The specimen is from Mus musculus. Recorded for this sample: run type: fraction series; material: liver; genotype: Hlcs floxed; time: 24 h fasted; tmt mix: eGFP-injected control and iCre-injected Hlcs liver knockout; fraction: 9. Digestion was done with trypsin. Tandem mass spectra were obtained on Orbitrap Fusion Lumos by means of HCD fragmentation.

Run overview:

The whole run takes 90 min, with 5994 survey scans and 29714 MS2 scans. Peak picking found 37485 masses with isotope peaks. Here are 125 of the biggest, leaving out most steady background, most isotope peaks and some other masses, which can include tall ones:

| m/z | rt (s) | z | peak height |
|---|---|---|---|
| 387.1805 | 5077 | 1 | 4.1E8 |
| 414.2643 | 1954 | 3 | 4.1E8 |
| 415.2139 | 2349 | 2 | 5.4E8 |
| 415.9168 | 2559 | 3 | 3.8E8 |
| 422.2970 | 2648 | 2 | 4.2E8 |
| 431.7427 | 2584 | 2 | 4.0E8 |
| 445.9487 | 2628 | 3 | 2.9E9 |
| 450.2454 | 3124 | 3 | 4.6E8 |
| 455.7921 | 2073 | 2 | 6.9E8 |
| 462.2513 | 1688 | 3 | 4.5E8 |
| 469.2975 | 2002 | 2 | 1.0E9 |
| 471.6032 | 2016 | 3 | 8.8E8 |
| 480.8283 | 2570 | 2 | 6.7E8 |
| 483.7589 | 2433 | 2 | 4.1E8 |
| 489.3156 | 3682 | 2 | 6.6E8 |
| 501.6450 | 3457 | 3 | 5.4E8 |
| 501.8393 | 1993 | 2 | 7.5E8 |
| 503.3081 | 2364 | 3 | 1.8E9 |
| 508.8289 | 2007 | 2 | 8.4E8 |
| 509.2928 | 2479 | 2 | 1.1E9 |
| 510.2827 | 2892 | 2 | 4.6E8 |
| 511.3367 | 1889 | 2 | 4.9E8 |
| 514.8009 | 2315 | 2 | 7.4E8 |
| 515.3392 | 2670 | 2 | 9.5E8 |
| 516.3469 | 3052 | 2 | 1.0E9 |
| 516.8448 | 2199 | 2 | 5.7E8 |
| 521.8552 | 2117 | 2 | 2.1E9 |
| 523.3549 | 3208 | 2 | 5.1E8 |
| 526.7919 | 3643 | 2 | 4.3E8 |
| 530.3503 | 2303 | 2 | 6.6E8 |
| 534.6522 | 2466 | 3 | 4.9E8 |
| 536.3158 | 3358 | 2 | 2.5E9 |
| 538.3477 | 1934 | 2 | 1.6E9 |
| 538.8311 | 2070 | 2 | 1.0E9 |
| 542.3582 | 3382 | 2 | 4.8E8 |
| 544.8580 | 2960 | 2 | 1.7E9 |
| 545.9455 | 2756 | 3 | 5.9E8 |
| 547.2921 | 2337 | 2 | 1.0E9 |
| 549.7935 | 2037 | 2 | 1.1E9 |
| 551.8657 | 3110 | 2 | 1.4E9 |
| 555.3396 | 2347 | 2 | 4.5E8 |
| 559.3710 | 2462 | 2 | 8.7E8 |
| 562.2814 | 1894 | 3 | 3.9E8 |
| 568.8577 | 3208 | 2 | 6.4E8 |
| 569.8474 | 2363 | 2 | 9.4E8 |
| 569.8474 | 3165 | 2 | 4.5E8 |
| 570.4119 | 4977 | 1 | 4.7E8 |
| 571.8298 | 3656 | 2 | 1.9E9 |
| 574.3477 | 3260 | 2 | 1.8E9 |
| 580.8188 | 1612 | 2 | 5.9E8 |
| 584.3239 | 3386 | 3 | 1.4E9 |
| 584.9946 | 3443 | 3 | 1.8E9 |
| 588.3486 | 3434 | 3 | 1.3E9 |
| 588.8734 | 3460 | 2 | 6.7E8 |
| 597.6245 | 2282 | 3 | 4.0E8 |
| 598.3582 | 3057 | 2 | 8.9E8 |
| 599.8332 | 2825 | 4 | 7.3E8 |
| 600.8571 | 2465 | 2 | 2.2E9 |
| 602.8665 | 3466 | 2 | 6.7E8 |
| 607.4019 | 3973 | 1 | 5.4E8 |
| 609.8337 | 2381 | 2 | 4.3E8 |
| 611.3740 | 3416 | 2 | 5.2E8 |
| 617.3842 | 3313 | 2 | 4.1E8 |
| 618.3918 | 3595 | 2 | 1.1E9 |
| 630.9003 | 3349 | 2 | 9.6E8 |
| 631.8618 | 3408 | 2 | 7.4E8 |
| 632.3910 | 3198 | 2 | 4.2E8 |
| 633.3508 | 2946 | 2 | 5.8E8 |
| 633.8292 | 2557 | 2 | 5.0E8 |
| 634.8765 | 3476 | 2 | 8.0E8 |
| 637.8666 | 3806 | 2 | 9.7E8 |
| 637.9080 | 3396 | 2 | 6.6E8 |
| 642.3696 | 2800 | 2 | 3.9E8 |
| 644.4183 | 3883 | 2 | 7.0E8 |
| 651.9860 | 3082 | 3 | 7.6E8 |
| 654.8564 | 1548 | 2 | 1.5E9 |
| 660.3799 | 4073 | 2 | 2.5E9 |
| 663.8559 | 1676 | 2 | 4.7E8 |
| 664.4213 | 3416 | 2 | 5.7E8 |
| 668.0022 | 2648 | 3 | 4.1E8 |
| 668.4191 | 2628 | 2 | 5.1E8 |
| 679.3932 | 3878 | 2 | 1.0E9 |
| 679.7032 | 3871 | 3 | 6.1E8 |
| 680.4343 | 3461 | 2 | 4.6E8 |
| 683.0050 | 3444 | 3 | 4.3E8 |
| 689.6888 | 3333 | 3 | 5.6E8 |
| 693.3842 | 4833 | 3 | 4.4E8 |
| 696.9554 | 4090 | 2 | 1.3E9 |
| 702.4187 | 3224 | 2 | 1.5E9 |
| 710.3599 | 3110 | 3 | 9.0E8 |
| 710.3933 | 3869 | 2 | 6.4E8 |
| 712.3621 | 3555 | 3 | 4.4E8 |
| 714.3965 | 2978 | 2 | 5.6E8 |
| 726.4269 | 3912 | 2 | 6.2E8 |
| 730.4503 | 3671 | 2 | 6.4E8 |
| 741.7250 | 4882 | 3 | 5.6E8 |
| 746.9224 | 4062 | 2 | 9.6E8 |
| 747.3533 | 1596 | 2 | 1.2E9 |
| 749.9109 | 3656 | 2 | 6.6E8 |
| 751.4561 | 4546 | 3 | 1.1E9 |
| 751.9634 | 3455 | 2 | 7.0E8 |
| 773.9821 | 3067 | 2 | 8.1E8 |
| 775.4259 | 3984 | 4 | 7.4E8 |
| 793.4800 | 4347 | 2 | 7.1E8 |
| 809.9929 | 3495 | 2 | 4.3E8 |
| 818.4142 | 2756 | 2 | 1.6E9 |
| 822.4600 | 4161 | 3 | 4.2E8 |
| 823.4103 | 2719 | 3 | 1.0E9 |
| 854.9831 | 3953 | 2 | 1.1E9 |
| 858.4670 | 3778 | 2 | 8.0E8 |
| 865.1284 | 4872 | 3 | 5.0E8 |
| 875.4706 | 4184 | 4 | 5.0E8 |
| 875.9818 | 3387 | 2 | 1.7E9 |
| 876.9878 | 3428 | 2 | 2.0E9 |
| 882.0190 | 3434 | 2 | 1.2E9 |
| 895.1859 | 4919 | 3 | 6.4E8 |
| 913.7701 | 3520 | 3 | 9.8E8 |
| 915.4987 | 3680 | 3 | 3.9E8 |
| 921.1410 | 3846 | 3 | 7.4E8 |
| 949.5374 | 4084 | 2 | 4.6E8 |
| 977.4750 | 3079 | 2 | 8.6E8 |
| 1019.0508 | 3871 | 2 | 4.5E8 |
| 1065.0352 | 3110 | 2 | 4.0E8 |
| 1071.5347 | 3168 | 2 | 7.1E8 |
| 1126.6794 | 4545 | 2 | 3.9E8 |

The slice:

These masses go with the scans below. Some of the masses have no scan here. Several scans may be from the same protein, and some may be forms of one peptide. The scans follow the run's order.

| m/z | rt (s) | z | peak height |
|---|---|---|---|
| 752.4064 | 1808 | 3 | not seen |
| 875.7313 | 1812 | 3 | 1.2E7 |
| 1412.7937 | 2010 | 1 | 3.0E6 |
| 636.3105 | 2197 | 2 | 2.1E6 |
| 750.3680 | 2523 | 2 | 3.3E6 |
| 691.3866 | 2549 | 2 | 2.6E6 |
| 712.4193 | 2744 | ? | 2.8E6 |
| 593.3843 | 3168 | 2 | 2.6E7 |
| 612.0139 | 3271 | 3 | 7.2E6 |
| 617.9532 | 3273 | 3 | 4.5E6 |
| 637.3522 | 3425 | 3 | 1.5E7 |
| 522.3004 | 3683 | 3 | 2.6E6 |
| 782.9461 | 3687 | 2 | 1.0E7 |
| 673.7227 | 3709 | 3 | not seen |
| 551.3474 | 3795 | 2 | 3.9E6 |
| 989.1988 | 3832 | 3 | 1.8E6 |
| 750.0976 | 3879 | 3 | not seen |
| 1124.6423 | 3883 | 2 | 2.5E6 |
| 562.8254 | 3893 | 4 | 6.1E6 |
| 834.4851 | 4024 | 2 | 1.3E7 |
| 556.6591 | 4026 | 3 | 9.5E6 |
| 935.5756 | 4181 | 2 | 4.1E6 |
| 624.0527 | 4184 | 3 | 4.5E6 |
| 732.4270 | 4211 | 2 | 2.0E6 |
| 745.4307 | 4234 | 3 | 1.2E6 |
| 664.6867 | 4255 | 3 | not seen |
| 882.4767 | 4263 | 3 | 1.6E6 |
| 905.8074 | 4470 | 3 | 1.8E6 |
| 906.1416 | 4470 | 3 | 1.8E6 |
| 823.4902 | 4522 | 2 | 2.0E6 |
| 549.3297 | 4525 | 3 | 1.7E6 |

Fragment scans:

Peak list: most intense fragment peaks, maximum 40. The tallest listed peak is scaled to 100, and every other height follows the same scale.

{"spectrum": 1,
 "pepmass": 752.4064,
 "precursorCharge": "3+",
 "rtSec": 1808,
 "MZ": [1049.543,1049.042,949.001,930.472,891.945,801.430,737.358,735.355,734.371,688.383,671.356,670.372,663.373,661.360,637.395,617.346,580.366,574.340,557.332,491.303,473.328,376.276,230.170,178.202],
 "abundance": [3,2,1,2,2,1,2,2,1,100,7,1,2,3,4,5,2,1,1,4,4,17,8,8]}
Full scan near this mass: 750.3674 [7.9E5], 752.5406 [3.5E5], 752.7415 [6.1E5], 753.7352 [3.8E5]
Putative IDs:
1. (tmt)-ESVQQEPDREQVQPK(tmt), probability 90%
Identified fragments: {"376.276": "y1+", "230.170": "intact tag", "473.328": "y2+", "663.373": "y9++", "930.472": "b6+", "891.945": "b13++", "557.332": "y7++", "801.430": "b5+", "949.001": "y14++"}

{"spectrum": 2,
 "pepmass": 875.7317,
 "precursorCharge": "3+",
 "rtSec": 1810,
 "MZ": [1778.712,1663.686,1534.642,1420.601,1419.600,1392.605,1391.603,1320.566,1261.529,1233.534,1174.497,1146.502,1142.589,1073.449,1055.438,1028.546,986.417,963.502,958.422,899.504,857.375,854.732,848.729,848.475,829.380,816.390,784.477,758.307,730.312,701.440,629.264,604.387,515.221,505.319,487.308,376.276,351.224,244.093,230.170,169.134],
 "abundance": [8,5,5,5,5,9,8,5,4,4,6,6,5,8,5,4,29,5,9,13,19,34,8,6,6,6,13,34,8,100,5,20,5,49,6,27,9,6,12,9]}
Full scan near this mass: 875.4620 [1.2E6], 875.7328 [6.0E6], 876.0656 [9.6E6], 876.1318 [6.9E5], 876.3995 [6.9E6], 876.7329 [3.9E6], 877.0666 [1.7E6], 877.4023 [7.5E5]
Putative IDs:
1. DRNENEVESTSSANEDM(ox)PVEK(tmt), probability 99%
Identified fragments: {"701.440": "y4+", "505.319": "y2+", "758.307": "b6+", "986.417": "b8+", "376.276": "y1+", "604.387": "y3+", "857.375": "b7+", "784.477": "y5-CH4SO+", "899.504": "y6-CH4SO+", "230.170": "intact tag", "958.422": "a8+", "1392.605": "a13+ isotope", "351.224": "y4++", "1073.449": "b9+", "1391.603": "a13+", "730.312": "a6+", "829.380": "a7+", "1146.502": "a10+", "1174.497": "b10+", "848.475": "y5+", "244.093": "internal NE", "487.308": "y2-H2O+", "1055.438": "b9-H2O+", "629.264": "b5+", "1420.601": "b13+ isotope", "963.502": "y6+", "1142.589": "y8-CH4SO+", "515.221": "b4+", "1419.600": "b13+", "1028.546": "y7-CH4SO+", "1233.534": "a11+", "1261.529": "b11+"}

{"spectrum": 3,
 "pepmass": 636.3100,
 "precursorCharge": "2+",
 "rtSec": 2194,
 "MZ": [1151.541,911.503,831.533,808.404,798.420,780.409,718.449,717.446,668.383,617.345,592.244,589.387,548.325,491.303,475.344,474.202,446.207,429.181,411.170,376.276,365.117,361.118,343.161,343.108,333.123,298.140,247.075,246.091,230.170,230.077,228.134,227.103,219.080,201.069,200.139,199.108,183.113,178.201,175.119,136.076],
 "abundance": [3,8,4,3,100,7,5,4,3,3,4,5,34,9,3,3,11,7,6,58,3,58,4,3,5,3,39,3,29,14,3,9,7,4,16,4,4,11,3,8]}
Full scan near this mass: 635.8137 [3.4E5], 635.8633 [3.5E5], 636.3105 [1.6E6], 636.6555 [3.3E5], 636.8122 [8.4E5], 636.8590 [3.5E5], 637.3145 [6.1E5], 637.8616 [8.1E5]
Putative IDs:
1. MDNIYSGDK(tmt), probability 99%
Identified fragments: {"798.420": "y5+", "361.118": "b3+", "376.276": "y1+", "247.075": "b2+", "548.325": "y3+", "230.170": "intact tag", "200.139": "internal NI-CO", "230.077": "internal DN", "446.207": "a4+", "491.303": "y2+", "136.076": "Imm-Y", "911.503": "y6+", "780.409": "y5-H2O+", "219.080": "a2+", "333.123": "a3+", "343.161": "internal DNI", "617.345": "y4-H2O+", "474.202": "b4+", "343.108": "b3-H2O+", "228.134": "internal NI"}

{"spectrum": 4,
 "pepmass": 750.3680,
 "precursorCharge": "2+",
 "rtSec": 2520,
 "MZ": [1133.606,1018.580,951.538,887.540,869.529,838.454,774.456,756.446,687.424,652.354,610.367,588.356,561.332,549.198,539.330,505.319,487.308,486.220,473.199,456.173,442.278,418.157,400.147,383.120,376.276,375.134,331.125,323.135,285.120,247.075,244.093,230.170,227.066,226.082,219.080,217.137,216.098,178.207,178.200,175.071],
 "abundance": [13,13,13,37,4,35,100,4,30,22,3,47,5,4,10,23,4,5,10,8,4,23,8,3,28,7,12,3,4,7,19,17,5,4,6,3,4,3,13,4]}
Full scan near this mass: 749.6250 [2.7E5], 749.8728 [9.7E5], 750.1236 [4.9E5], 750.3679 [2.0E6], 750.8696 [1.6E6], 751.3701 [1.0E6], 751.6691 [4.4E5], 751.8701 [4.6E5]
Putative IDs:
1. SSQDMLSVM(ox)EK(tmt), probability 99%
Identified fragments: {"774.456": "y5-CH4SO+", "588.356": "y3-CH4SO+", "887.540": "y6-CH4SO+", "838.454": "y5+", "687.424": "y4-CH4SO+", "376.276": "y1+", "418.157": "b4+", "505.319": "y2+", "652.354": "y3+", "230.170": "intact tag", "1018.580": "y7-CH4SO+", "951.538": "y6+", "1133.606": "y8-CH4SO+", "331.125": "internal SQD", "400.147": "b4-H2O+", "375.134": "internal QDM", "285.120": "b3-H2O+", "487.308": "y2-H2O+", "549.198": "b5+", "175.071": "b2+"}

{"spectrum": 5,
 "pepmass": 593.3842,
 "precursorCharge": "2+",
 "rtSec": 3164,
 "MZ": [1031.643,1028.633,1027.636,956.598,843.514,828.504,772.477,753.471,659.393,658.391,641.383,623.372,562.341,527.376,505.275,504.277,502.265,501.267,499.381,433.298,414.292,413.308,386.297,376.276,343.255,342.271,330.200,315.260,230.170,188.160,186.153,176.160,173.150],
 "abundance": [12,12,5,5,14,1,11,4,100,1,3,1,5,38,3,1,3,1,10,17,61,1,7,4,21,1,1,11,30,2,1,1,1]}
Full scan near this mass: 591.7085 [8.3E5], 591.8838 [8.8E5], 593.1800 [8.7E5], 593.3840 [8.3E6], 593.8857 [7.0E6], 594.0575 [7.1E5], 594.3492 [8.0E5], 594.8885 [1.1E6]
Putative IDs:
1. (tmt)-LAIPEGK(tmt), probability 98%
Identified fragments: {"659.393": "y4+", "414.292": "b2+", "527.376": "b3+", "230.170": "intact tag", "343.255": "b1+", "433.298": "y2+", "843.514": "y6+", "772.477": "y5+", "315.260": "a1+", "499.381": "a3+", "386.297": "a2+", "562.341": "y3+", "376.276": "y1+", "753.471": "b5+", "641.383": "y4-H2O+", "330.200": "y4++"}

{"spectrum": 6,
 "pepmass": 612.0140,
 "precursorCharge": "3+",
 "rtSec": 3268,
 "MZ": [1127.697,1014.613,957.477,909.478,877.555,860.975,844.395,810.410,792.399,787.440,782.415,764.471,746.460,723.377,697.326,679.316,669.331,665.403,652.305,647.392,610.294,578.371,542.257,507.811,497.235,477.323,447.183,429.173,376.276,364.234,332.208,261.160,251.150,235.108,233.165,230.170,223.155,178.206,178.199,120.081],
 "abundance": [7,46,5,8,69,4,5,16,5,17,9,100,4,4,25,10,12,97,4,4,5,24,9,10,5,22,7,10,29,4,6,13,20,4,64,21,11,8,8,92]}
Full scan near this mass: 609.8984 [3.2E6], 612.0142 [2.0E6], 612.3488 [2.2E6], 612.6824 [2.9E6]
Putative IDs:
1. LFSGSNTLHLVSTTK(tmt), probability 99%
Identified fragments: {"764.471": "y5+", "665.403": "y4+", "120.081": "Imm-F", "877.555": "y6+", "233.165": "a2+", "1014.613": "y7+", "376.276": "y1+", "578.371": "y3+", "477.323": "y2+", "230.170": "intact tag", "251.150": "internal LH", "787.440": "y13++", "261.160": "b2+", "223.155": "internal LH-CO", "507.811": "y7++", "1127.697": "y8+", "957.477": "b9+", "647.392": "y4-H2O+", "235.108": "internal FS", "746.460": "y5-H2O+", "364.234": "internal LHL", "860.975": "y14++"}

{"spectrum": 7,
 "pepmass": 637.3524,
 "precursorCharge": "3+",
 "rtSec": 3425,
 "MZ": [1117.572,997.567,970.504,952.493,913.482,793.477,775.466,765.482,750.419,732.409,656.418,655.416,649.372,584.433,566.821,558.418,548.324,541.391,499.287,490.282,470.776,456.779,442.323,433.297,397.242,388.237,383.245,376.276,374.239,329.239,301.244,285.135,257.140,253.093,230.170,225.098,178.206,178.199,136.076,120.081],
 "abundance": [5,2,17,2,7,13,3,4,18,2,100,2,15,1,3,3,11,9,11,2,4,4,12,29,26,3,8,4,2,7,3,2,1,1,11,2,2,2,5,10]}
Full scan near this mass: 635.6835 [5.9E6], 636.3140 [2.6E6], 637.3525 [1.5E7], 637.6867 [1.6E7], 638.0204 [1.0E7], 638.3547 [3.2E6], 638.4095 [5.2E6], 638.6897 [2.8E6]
Putative IDs:
1. (tmt)-VLVDHFGYTTDGK(tmt), probability 99%
Identified fragments: {"656.418": "b4+", "433.297": "y2+", "397.242": "b5++", "750.419": "y5+", "970.504": "y7+", "649.372": "y4+", "793.477": "b5+", "442.323": "b2+", "499.287": "b7++", "230.170": "intact tag", "548.324": "y3+", "120.081": "Imm-F", "541.391": "b3+", "329.239": "b1+", "913.482": "y6+", "136.076": "Imm-Y", "1117.572": "y8+", "765.482": "a5+", "376.276": "y1+", "470.776": "b6++", "775.466": "b5-H2O+", "388.237": "b5-H2O++", "301.244": "a1+", "952.493": "y7-H2O+", "490.282": "b7-H2O++", "225.098": "internal DH-CO", "732.409": "y5-H2O+", "285.135": "internal HF", "997.567": "b7+", "253.093": "internal DH", "257.140": "internal HF-CO"}

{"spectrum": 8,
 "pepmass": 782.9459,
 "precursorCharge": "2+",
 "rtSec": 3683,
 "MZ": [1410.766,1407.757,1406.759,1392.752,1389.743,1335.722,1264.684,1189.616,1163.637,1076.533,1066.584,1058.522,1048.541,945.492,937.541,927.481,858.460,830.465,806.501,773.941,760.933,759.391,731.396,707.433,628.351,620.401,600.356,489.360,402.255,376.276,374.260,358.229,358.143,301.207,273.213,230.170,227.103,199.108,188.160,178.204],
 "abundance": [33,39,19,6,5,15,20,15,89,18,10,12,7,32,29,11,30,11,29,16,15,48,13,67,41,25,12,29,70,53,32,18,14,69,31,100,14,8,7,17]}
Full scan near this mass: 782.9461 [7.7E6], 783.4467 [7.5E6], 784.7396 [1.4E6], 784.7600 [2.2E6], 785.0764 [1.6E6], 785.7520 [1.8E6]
Putative IDs:
1. (tmt)-ATPEMVSMLK(tmt), probability 99%
Identified fragments: {"230.170": "intact tag", "1163.637": "y8+", "402.255": "b2+", "301.207": "b1+", "707.433": "y4+", "376.276": "y1+", "759.391": "b5+", "628.351": "b4+", "945.492": "b7+", "374.260": "a2+", "273.213": "a1+", "858.460": "b6+", "489.360": "y2+", "937.541": "y6+", "806.501": "y5+", "620.401": "y3+", "1264.684": "y9+", "1076.533": "b8+", "773.941": "p-H2O++", "1189.616": "b9+", "358.143": "internal PEM", "227.103": "internal PE", "731.396": "a5+", "600.356": "a4+", "1058.522": "b8-H2O+", "830.465": "a6+", "927.481": "b7-H2O+", "1066.584": "y7+", "199.108": "internal TP", "1048.541": "a8+"}

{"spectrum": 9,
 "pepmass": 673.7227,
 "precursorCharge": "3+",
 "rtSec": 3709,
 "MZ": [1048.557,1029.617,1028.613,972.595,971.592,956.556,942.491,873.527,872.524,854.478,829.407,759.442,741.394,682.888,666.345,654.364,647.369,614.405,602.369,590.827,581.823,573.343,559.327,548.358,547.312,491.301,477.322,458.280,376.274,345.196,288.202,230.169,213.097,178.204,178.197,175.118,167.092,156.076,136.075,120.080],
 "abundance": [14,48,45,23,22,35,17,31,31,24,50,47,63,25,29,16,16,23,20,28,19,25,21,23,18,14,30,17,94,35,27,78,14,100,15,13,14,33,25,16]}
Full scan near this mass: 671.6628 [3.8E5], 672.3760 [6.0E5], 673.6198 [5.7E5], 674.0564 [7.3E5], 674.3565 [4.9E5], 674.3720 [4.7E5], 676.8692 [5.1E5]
Putative IDs:
1. (tmt)-ITEVSLVGHLSYDK(tmt), probability 99%
Identified fragments: {"376.274": "y1+", "230.169": "intact tag", "741.394": "y4+", "1029.617": "b8+ isotope", "759.442": "b5+", "1028.613": "b8+", "873.527": "b6+ isotope", "872.524": "b6+", "136.075": "Imm-Y", "573.343": "b3+", "854.478": "y5+", "972.595": "b7+ isotope", "971.592": "b7+", "654.364": "y3+", "1048.557": "y7+", "491.301": "y2+"}
Further peaks fit a co-eluting peptide: (tmt)-LC(cam)YYIGATDDAATK(tmt) (3+), giving y2+ 477.322, y3+ 548.358, b3+ 666.345, b4+ 829.407, b5+ 942.491

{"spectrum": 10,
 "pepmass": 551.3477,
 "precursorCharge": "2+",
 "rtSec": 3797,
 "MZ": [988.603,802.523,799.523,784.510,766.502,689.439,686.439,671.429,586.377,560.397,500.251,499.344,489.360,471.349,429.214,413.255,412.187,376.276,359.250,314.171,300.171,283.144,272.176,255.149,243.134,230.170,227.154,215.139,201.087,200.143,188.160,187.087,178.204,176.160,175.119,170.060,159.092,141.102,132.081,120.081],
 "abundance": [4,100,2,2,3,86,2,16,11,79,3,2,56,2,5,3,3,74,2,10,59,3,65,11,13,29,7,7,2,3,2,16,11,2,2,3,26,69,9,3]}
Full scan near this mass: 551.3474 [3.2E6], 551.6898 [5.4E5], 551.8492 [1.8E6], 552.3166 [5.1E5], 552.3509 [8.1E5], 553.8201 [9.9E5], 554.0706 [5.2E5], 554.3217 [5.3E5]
Putative IDs:
1. IWLEALK(tmt), probability 50%
2. LWLEAIK(tmt), probability 50%
These differ only by I and L, which have the same mass.
Identified fragments for the first candidate: {"802.523": "y5+", "689.439": "y4+", "560.397": "y3+", "376.276": "y1+", "272.176": "a2+", "300.171": "b2+", "489.360": "y2+", "230.170": "intact tag", "159.092": "Imm-W", "671.429": "y4-H2O+", "243.134": "internal LE", "314.171": "internal LEA", "215.139": "internal LE-CO", "429.214": "internal WLE", "988.603": "y6+", "413.255": "b3+", "500.251": "internal WLEA", "201.087": "internal EA", "784.510": "y5-H2O+", "471.349": "y2-H2O+", "359.250": "y1-NH3+"}

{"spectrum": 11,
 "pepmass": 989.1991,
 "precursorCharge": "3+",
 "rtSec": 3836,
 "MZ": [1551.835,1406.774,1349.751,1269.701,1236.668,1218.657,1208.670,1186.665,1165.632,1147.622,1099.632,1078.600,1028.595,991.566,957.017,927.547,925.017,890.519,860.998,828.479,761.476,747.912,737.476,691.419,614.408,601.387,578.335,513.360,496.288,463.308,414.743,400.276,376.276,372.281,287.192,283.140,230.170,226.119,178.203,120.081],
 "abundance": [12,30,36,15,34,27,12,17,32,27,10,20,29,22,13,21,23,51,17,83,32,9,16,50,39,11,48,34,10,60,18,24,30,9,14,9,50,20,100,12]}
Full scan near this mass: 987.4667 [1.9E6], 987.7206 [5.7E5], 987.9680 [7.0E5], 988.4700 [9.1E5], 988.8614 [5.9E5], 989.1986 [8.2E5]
Putative IDs:
1. (tmt)-GLLTFETSSALGPQM(ox)SATVHLDSK(tmt) picked at isotope +1, probability 95%
Identified fragments: {"828.479": "y5+", "463.308": "y2+", "890.519": "b6+", "230.170": "intact tag", "691.419": "y4+", "578.335": "y3+", "614.408": "b4+", "1349.751": "b11+", "1236.668": "b10+", "513.360": "b3+", "1165.632": "b9+", "761.476": "b5+", "1406.774": "b12+", "376.276": "y1+", "1028.595": "y7+", "1218.657": "b10-H2O+", "1147.622": "b9-H2O+", "400.276": "b2+", "991.566": "b7+", "927.547": "y6+", "1078.600": "b8+", "226.119": "internal PQ", "414.743": "y5++", "1186.665": "y9+", "1269.701": "y10-CH4SO+", "287.192": "b1+", "1208.670": "a10+", "120.081": "Imm-F", "1551.835": "y13-CH4SO+", "1099.632": "y8+", "283.140": "internal GPQ", "372.281": "a2+"}

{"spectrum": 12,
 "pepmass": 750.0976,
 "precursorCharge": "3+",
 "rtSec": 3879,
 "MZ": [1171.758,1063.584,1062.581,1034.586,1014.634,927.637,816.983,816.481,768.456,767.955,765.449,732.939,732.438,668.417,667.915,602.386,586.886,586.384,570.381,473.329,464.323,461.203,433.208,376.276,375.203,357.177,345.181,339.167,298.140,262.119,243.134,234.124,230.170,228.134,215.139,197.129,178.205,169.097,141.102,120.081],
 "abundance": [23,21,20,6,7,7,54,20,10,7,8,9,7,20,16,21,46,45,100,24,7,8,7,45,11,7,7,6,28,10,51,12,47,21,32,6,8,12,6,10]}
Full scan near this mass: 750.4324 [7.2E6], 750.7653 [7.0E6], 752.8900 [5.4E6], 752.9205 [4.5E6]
Putative IDs:
1. IEINFPAEYPFK(tmt)PPK(tmt), probability 99%
Identified fragments: {"570.381": "y3+", "243.134": "b2+", "230.170": "intact tag", "586.886": "y6++ isotope", "586.384": "y6++", "376.276": "y1+", "215.139": "a2+", "298.140": "internal PAE", "473.329": "y2+", "1171.758": "y6+", "228.134": "internal IN", "602.386": "internal PFK(tmt)", "816.481": "y10++", "668.417": "y7++ isotope", "667.915": "y7++", "169.097": "internal PA", "234.124": "internal NF-CO", "375.203": "internal INF", "120.081": "Imm-F", "768.456": "y9++ isotope", "262.119": "internal NF", "732.939": "y8++ isotope", "461.203": "internal PAEY", "765.449": "internal YPFK(tmt)", "732.438": "y8++", "927.637": "y4+", "357.177": "internal EIN", "464.323": "y4++", "767.955": "y9++", "339.167": "internal EIN-H2O", "141.102": "internal PA-CO"}

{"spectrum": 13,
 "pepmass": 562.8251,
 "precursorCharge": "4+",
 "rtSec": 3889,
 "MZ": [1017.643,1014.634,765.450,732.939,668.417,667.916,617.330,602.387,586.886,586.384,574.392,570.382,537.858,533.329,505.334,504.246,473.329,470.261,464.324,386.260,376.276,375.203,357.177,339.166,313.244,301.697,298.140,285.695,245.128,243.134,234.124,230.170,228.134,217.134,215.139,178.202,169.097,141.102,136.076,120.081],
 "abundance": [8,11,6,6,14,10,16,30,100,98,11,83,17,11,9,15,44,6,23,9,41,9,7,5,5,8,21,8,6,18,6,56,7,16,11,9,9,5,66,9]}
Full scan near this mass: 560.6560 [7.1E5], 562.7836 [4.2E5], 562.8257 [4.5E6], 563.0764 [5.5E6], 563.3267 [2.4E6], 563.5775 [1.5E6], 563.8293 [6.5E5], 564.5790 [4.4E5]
The same neutral mass as scan 12, at another charge and at about the same time. Shared peaks include that scan's b2+, y1+, y2+, y3+, y4++, y6++ and y7++.
Putative IDs:
1. IEINFPAEYPFK(tmt)PPK(tmt), probability 99%
Identified fragments: {"586.886": "y6++ isotope", "586.384": "y6++", "570.382": "y3+", "136.076": "Imm-Y", "230.170": "intact tag", "473.329": "y2+", "376.276": "y1+", "602.387": "internal PFK(tmt)", "464.324": "y4++", "298.140": "internal PAE", "243.134": "b2+", "537.858": "y5++", "617.330": "b5+", "217.134": "internal FP-CO", "504.246": "internal EINF", "668.417": "y7++ isotope", "215.139": "a2+", "667.916": "y7++", "120.081": "Imm-F", "505.334": "internal FK(tmt)", "169.097": "internal PA", "375.203": "internal INF", "285.695": "y3++", "228.134": "internal IN", "357.177": "internal EIN", "470.261": "b4+", "765.450": "internal YPFK(tmt)", "245.128": "internal FP", "339.166": "internal EIN-H2O", "141.102": "internal PA-CO"}

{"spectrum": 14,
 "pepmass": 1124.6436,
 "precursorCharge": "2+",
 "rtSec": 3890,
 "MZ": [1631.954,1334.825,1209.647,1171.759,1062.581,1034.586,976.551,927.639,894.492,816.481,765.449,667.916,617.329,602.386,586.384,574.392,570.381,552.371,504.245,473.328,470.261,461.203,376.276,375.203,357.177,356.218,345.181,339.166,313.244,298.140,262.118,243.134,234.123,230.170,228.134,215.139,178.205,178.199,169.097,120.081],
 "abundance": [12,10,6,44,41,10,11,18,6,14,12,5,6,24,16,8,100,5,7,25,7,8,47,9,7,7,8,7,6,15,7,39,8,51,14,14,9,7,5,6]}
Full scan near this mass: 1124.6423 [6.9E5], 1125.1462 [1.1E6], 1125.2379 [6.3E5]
Same neutral mass as scan 13, at another charge and at about the same time. Recurring here: scan 13's b2+, b4+, b5+, y1+, y2+, y3+ and y7++.
Putative IDs:
1. IEINFPAEYPFK(tmt)PPK(tmt), probability 99%
Identified fragments: {"570.381": "y3+", "230.170": "intact tag", "376.276": "y1+", "1171.759": "y6+", "243.134": "b2+", "473.328": "y2+", "602.386": "internal PFK(tmt)", "927.639": "y4+", "298.140": "internal PAE", "215.139": "a2+", "816.481": "y10++", "228.134": "internal IN", "765.449": "internal YPFK(tmt)", "1631.954": "y10+", "1334.825": "y7+", "375.203": "internal INF", "234.123": "internal NF-CO", "461.203": "internal PAEY", "356.218": "b3+", "339.166": "internal EIN-H2O", "262.118": "internal NF", "357.177": "internal EIN", "470.261": "b4+", "504.245": "internal EINF", "120.081": "Imm-F", "617.329": "b5+", "169.097": "internal PA", "552.371": "y3-H2O+", "667.916": "y7++"}

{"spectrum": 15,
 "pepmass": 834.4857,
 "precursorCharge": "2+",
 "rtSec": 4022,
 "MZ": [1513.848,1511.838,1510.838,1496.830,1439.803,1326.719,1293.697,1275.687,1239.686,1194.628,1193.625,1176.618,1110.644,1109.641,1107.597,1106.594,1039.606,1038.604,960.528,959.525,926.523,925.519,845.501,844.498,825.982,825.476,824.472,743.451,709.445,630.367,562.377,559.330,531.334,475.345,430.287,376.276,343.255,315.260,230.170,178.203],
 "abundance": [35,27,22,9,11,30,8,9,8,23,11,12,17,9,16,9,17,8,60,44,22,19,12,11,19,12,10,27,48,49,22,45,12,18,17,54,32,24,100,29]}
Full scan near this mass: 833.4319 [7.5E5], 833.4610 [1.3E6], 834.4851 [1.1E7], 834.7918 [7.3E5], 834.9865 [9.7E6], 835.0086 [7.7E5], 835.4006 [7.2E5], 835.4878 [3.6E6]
Putative IDs:
1. (tmt)-LSEALTDFSVK(tmt), probability 99%
Identified fragments: {"230.170": "intact tag", "376.276": "y1+", "630.367": "b4+", "709.445": "y4+", "559.330": "b3+", "959.525": "b7+", "343.255": "b1+", "743.451": "b5+", "315.260": "a1+", "926.523": "y6+ isotope", "562.377": "y3+", "925.519": "y6+", "825.982": "p-H2O++ isotope", "475.345": "y2+", "430.287": "b2+", "531.334": "a3+", "845.501": "b6+ isotope", "825.476": "p-H2O++", "844.498": "b6+", "1193.625": "b9+", "824.472": "y5+", "1109.641": "y8+", "1106.594": "b8+", "1038.604": "y7+"}

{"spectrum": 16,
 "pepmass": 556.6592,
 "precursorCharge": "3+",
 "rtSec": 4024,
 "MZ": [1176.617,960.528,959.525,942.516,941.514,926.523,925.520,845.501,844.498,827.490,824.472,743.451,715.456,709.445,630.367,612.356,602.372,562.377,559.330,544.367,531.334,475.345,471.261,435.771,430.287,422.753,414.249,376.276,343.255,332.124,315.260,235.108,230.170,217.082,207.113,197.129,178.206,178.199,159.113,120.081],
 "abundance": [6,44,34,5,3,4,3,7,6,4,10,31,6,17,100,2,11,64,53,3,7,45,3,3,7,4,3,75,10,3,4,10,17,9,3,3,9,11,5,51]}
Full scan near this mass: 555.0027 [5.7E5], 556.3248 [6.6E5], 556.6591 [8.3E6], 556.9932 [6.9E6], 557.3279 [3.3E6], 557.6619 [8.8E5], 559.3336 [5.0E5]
Same neutral mass as scan 15, in a different charge state and at about the same time. The peaks in common include that scan's b6+, b7+, y1+, y2+, y3+, y4+, y5+ and y6+.
Putative IDs:
1. (tmt)-LSEALTDFSVK(tmt), probability 99%
Identified fragments: {"630.367": "b4+", "376.276": "y1+", "562.377": "y3+", "559.330": "b3+", "120.081": "Imm-F", "475.345": "y2+", "959.525": "b7+", "743.451": "b5+", "709.445": "y4+", "230.170": "intact tag", "602.372": "a4+", "235.108": "internal FS", "343.255": "b1+", "824.472": "y5+", "217.082": "internal SE", "430.287": "b2+", "531.334": "a3+", "715.456": "a5+", "844.498": "b6+", "315.260": "a1+", "941.514": "b7-H2O+", "925.520": "y6+", "207.113": "internal FS-CO", "544.367": "y3-H2O+", "612.356": "b4-H2O+"}

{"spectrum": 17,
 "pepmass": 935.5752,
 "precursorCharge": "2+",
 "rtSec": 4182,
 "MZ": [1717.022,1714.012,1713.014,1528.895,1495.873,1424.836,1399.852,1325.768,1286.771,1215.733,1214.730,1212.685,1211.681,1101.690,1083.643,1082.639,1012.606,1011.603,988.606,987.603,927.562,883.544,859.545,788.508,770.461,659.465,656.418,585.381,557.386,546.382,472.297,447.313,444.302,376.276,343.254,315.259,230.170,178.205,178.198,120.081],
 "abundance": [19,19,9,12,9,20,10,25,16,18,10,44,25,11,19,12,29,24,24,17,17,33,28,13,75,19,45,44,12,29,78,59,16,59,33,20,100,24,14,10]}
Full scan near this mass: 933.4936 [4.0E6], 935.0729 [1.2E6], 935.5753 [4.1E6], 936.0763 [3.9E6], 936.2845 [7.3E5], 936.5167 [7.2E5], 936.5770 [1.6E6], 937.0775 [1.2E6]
Putative IDs:
1. (tmt)-LELANIQAELVAK(tmt), probability 99%
Identified fragments: {"230.170": "intact tag", "472.297": "b2+", "770.461": "b5+", "447.313": "y2+", "376.276": "y1+", "656.418": "b4+", "585.381": "b3+", "883.544": "b6+", "343.254": "b1+", "1012.606": "b7+ isotope", "546.382": "y3+", "859.545": "y6+", "1211.681": "b9+", "1011.603": "b7+", "315.259": "a1+", "659.465": "y4+", "987.603": "y7+", "444.302": "a2+", "788.508": "y5+", "557.386": "a3+", "1082.639": "b8+", "1214.730": "y9+"}

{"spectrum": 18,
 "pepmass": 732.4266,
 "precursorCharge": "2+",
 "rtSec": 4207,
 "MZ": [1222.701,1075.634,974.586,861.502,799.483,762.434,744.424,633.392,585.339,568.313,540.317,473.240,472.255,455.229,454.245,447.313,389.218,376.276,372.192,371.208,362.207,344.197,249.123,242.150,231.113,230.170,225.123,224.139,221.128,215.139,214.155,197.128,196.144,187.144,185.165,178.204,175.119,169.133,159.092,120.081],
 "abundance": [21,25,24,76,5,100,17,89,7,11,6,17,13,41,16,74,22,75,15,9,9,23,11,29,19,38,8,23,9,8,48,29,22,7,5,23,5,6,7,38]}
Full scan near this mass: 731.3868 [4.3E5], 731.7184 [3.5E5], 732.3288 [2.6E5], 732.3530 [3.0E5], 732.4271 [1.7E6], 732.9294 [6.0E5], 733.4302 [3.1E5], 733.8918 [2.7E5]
Putative IDs:
1. QLFTLVEWAK(tmt), probability 99%
Identified fragments: {"762.434": "y4+", "633.392": "y3+", "861.502": "y5+", "376.276": "y1+", "447.313": "y2+", "214.155": "a2+", "120.081": "Imm-F", "230.170": "intact tag", "197.128": "internal TL-H2O", "242.150": "b2+", "1075.634": "y7+", "974.586": "y6+", "224.139": "b2-H2O+", "344.197": "internal LFT-H2O", "389.218": "b3+", "1222.701": "y8+", "231.113": "internal FT-H2O", "473.240": "b4-NH3+", "744.424": "y4-H2O+", "372.192": "b3-NH3+", "472.255": "b4-H2O+", "249.123": "internal FT", "371.208": "b3-H2O+", "362.207": "internal LFT", "221.128": "internal FT-CO", "215.139": "internal TL", "225.123": "b2-NH3+", "159.092": "Imm-W", "585.339": "b5-H2O+", "187.144": "internal TL-CO"}

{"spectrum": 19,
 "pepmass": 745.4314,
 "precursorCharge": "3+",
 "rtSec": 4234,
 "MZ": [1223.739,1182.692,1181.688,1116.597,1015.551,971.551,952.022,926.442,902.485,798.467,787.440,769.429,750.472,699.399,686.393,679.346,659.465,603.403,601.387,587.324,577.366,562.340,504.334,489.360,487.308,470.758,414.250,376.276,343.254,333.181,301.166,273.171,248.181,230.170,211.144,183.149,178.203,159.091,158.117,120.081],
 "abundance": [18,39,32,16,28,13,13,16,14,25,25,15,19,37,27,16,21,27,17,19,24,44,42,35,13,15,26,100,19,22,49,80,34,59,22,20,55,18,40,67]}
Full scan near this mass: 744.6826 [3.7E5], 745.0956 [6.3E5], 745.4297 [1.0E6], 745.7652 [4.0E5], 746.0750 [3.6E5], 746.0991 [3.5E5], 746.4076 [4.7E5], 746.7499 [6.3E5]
Putative IDs:
1. (tmt)-IPHFSELPLDDQVILLR, probability 90%
Identified fragments: {"120.081": "Imm-F", "230.170": "intact tag", "1182.692": "y10+ isotope", "1181.688": "y10+", "577.366": "b3+", "343.254": "b1+", "470.758": "b6++", "971.551": "y8+"}

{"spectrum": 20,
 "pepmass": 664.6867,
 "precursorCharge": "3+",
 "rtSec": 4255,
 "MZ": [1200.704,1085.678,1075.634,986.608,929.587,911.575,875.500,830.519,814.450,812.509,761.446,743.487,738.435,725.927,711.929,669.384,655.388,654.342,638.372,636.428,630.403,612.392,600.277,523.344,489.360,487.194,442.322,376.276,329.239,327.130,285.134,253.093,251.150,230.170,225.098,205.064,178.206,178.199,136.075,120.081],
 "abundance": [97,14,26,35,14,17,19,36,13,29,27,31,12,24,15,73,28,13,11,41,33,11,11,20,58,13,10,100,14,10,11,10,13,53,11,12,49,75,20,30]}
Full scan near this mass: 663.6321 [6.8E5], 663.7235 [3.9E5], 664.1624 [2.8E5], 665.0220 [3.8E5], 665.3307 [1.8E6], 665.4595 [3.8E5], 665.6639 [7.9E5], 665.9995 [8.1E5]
Putative IDs:
1. M(ox)GLSDFHIPDNLFLK(tmt), probability 85%
Identified fragments: {"376.276": "y1+", "489.360": "y2+", "230.170": "intact tag", "636.428": "y3+", "120.081": "Imm-F", "1075.634": "y7+", "487.194": "internal SDFH", "205.064": "b2+", "327.130": "internal PDN"}

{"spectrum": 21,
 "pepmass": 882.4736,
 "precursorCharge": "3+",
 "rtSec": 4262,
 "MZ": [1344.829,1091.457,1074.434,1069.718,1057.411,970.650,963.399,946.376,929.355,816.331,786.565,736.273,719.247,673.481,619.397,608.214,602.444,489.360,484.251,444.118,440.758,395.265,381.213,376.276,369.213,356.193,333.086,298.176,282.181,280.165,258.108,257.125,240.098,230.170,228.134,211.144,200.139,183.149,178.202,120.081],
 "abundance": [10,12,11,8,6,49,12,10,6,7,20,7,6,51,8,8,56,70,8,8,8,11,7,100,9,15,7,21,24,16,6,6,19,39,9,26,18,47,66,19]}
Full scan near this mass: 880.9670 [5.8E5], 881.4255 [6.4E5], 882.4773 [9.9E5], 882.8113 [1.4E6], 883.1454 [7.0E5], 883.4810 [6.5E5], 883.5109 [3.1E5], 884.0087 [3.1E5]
Putative IDs:
1. NLQQC(cam)DGFQPISTSVSPLALIK(tmt), probability 99%
Identified fragments: {"376.276": "y1+", "489.360": "y2+", "602.444": "y3+", "673.481": "y4+", "970.650": "y7+", "183.149": "internal PI-CO", "230.170": "intact tag", "211.144": "internal PI", "282.181": "internal PLA", "298.176": "internal PIS", "786.565": "y5+", "120.081": "Imm-F", "200.139": "a2+", "280.165": "internal PIS-H2O", "356.193": "b3+", "1091.457": "b9+", "963.399": "b8+", "395.265": "internal PLAL", "1074.434": "b9-NH3+", "946.376": "b8-NH3+", "1344.829": "y11+", "228.134": "b2+", "369.213": "internal SPLA", "1069.718": "y8+", "484.251": "b4+", "333.086": "internal C(cam)DG", "816.331": "b7+", "257.125": "internal QQ"}

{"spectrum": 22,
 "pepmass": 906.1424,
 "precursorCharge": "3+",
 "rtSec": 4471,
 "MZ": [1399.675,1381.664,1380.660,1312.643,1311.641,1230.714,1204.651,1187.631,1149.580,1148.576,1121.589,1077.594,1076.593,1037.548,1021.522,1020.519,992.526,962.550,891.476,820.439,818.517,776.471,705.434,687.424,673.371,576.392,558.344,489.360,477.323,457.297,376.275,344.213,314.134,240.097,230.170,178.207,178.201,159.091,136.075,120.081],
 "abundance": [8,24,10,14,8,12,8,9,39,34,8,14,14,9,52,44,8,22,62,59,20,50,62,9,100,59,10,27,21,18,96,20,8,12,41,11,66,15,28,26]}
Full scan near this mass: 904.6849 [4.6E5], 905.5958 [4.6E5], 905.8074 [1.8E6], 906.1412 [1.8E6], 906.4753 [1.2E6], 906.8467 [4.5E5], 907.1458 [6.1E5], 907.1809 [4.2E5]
Putative IDs:
1. (tmt)-NITDFAEQYSIQNWAESIK(tmt) picked at isotope +1, probability 99%
Identified fragments: {"673.371": "b4+", "376.275": "y1+", "891.476": "b6+", "705.434": "y4+", "820.439": "b5+", "576.392": "y3+", "1021.522": "b7+ isotope", "776.471": "y5+", "1020.519": "b7+", "230.170": "intact tag", "1149.580": "b8+ isotope", "1148.576": "b8+", "136.075": "Imm-Y", "489.360": "y2+", "120.081": "Imm-F", "1381.664": "b10-H2O+ isotope", "962.550": "y6+", "344.213": "b1+", "457.297": "b2+", "159.091": "Imm-W", "1312.643": "b9+ isotope", "1077.594": "y7+ isotope", "1076.593": "y7+", "558.344": "b3+", "1380.660": "b10-H2O+", "687.424": "y4-H2O+", "1187.631": "y8-NH3+", "1311.641": "b9+", "1204.651": "y8+", "992.526": "a7+"}

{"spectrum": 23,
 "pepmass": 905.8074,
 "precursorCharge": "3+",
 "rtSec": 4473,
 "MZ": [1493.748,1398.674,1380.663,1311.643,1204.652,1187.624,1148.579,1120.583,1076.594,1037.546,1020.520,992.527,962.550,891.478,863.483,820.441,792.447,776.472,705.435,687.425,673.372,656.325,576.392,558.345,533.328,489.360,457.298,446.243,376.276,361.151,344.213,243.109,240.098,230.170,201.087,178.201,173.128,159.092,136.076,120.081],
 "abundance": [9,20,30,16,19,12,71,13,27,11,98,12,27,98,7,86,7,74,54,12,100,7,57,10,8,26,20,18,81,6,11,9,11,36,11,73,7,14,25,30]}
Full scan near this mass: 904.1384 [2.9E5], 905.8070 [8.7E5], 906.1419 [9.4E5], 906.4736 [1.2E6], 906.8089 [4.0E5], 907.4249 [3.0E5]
Putative IDs:
1. (tmt)-NITDFAEQYSIQNWAESIK(tmt), probability 99%
Identified fragments: {"673.372": "b4+", "1020.520": "b7+", "891.478": "b6+", "820.441": "b5+", "376.276": "y1+", "776.472": "y5+", "1148.579": "b8+", "576.392": "y3+", "705.435": "y4+", "230.170": "intact tag", "1380.663": "b10-H2O+", "120.081": "Imm-F", "1076.594": "y7+", "962.550": "y6+", "489.360": "y2+", "136.076": "Imm-Y", "1398.674": "b10+", "457.298": "b2+", "1204.652": "y8+", "1311.643": "b9+", "159.092": "Imm-W", "1120.583": "a8+", "687.425": "y4-H2O+", "1187.624": "y8-NH3+", "992.527": "a7+", "344.213": "b1+", "201.087": "internal AE", "558.345": "b3+", "243.109": "internal QN", "1493.748": "b11-H2O+", "792.447": "a5+", "863.483": "a6+"}

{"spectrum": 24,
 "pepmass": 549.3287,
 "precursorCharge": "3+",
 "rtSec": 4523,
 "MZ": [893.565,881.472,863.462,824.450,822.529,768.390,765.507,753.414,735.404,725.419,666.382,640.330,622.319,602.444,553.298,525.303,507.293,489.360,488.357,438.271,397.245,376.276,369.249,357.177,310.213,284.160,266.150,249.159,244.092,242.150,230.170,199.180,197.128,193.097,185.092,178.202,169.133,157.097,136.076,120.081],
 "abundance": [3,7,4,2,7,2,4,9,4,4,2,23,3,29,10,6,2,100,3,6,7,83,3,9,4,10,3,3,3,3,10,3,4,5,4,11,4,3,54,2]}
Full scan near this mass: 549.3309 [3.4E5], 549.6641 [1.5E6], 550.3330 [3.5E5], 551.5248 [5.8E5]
Putative IDs:
1. SPVLQDIAGYLLK(tmt), probability 99%
Identified fragments: {"489.360": "y2+", "376.276": "y1+", "136.076": "Imm-Y", "602.444": "y3+", "640.330": "b6+", "230.170": "intact tag", "553.298": "internal PVLQD", "284.160": "b3+", "357.177": "internal LQD", "753.414": "b7+", "881.472": "b9+", "397.245": "b4+", "822.529": "y5+", "438.271": "internal PVLQ", "525.303": "b5+", "197.128": "internal PV", "185.092": "b2+", "863.462": "b9-H2O+", "169.133": "internal PV-CO", "725.419": "a7+", "310.213": "internal PVL", "765.507": "y4+", "735.404": "b7-H2O+", "622.319": "b6-H2O+", "242.150": "internal LQ", "244.092": "internal QD", "157.097": "a2+", "369.249": "a4+", "266.150": "b3-H2O+", "893.565": "y6+", "507.293": "b5-H2O+", "666.382": "internal PVLQDI", "824.450": "b8+"}

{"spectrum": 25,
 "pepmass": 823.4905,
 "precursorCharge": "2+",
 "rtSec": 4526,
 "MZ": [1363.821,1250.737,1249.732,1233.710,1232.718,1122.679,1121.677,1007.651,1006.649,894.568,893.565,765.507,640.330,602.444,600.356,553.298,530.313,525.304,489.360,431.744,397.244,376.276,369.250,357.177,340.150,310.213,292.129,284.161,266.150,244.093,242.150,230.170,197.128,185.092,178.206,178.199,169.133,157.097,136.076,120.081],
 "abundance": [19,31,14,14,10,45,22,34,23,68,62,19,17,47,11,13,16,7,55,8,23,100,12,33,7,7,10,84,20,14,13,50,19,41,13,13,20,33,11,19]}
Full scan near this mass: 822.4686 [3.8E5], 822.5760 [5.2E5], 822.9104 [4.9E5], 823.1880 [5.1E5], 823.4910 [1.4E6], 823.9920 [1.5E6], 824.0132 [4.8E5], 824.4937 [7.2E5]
The same neutral mass as scan 24, at another charge and at about the same time. The peaks in common include scan 24's b4+, b5+, b6+, y1+, y2+, y3+, y4+ and y6+.
Putative IDs:
1. SPVLQDIAGYLLK(tmt), probability 99%
Identified fragments: {"376.276": "y1+", "284.161": "b3+", "894.568": "y6+ isotope", "893.565": "y6+", "489.360": "y2+", "230.170": "intact tag", "602.444": "y3+", "185.092": "b2+", "157.097": "a2+", "357.177": "internal LQD", "1006.649": "y7+", "397.244": "b4+", "1121.677": "y8+", "169.133": "internal PV-CO", "266.150": "b3-H2O+", "197.128": "internal PV", "765.507": "y4+", "640.330": "b6+", "1233.710": "y9-NH3+ isotope", "1249.732": "y9+", "244.093": "internal QD", "242.150": "internal LQ", "553.298": "internal PVLQD", "369.250": "a4+", "136.076": "Imm-Y", "292.129": "internal AGY", "1232.718": "y9-NH3+", "525.304": "b5+", "310.213": "internal PVL"}

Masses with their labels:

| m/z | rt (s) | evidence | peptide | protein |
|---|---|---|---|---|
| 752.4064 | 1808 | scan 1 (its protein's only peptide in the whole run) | (tmt)-ESVQQEPDREQVQPK(tmt) | Ube2e2 (rests on one peptide) |
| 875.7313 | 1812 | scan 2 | DRNENEVESTSSANEDM(ox)PVEK(tmt) | Rxra |
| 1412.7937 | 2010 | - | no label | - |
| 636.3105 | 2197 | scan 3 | MDNIYSGDK(tmt) | Apob |
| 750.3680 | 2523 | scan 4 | SSQDMLSVM(ox)EK(tmt) | Serping1 |
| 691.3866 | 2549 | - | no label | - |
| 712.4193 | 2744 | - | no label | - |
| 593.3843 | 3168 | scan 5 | (tmt)-LAIPEGK(tmt) | Apob (or a close relative) |
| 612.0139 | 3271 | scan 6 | LFSGSNTLHLVSTTK(tmt) | Apob |
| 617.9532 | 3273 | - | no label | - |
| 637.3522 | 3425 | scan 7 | (tmt)-VLVDHFGYTTDGK(tmt) | Apob |
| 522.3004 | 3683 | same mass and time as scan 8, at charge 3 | (tmt)-ATPEMVSMLK(tmt) | Gcdh |
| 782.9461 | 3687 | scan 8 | (tmt)-ATPEMVSMLK(tmt) | Gcdh |
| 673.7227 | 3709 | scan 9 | (tmt)-ITEVSLVGHLSYDK(tmt) | Apob |
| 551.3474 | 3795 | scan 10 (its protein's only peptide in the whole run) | IWLEALK(tmt) (I or L uncertain) | Ifi47 (rests on one peptide) |
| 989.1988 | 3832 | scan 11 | (tmt)-GLLTFETSSALGPQM(ox)SATVHLDSK(tmt) picked at isotope +1 | Apob |
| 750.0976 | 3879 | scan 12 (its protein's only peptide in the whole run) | IEINFPAEYPFK(tmt)PPK(tmt) | Ube2l3 (rests on one peptide) |
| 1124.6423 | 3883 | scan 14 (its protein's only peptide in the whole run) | IEINFPAEYPFK(tmt)PPK(tmt) | Ube2l3 (rests on one peptide) |
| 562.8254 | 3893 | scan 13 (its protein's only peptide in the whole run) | IEINFPAEYPFK(tmt)PPK(tmt) | Ube2l3 (rests on one peptide) |
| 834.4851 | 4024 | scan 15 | (tmt)-LSEALTDFSVK(tmt) | Serping1 |
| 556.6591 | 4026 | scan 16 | (tmt)-LSEALTDFSVK(tmt) | Serping1 |
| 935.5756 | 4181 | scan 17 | (tmt)-LELANIQAELVAK(tmt) | Apob |
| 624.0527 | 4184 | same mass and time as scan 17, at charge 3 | (tmt)-LELANIQAELVAK(tmt) | Apob |
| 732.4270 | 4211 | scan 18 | QLFTLVEWAK(tmt) | Rxra (or a close relative) |
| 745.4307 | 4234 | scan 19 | (tmt)-IPHFSELPLDDQVILLR | Rxra |
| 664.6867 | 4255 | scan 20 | M(ox)GLSDFHIPDNLFLK(tmt) | Apob |
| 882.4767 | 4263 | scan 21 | NLQQC(cam)DGFQPISTSVSPLALIK(tmt) | Apob |
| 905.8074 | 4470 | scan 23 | (tmt)-NITDFAEQYSIQNWAESIK(tmt) | Apob |
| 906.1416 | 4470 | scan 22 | (tmt)-NITDFAEQYSIQNWAESIK(tmt) picked at isotope +1 | Apob |
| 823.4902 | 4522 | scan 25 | SPVLQDIAGYLLK(tmt) | Apob |
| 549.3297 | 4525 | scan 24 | SPVLQDIAGYLLK(tmt) | Apob |

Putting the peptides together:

- Scans 2, 18 and 19: 3 peptides of Retinoic acid receptor RXR-alpha (Rxra, P28700). These scans cover residues 219-239, 280-289 and 291-307 of its 467 residues. 1 of the peptides could also come from a close relative.
- Scans 3, 5, 6, 7, 9, 11, 17, 20, 21, 22, 23, 24 and 25: 11 peptides of Apolipoprotein B-100 (Apob, E9Q414). These scans cover residues 133-139, 208-229, 460-472, 733-745, 864-876, 935-949, 1101-1114, 1266-1280, 1451-1474, 1770-1778 and 2554-2572 of its 4505 residues. 1 of the peptides could also come from a close relative.
- Scans 4, 15 and 16: 2 peptides of Plasma protease C1 inhibitor (Serping1, P97290). These scans cover residues 147-157 and 409-419 of its 504 residues.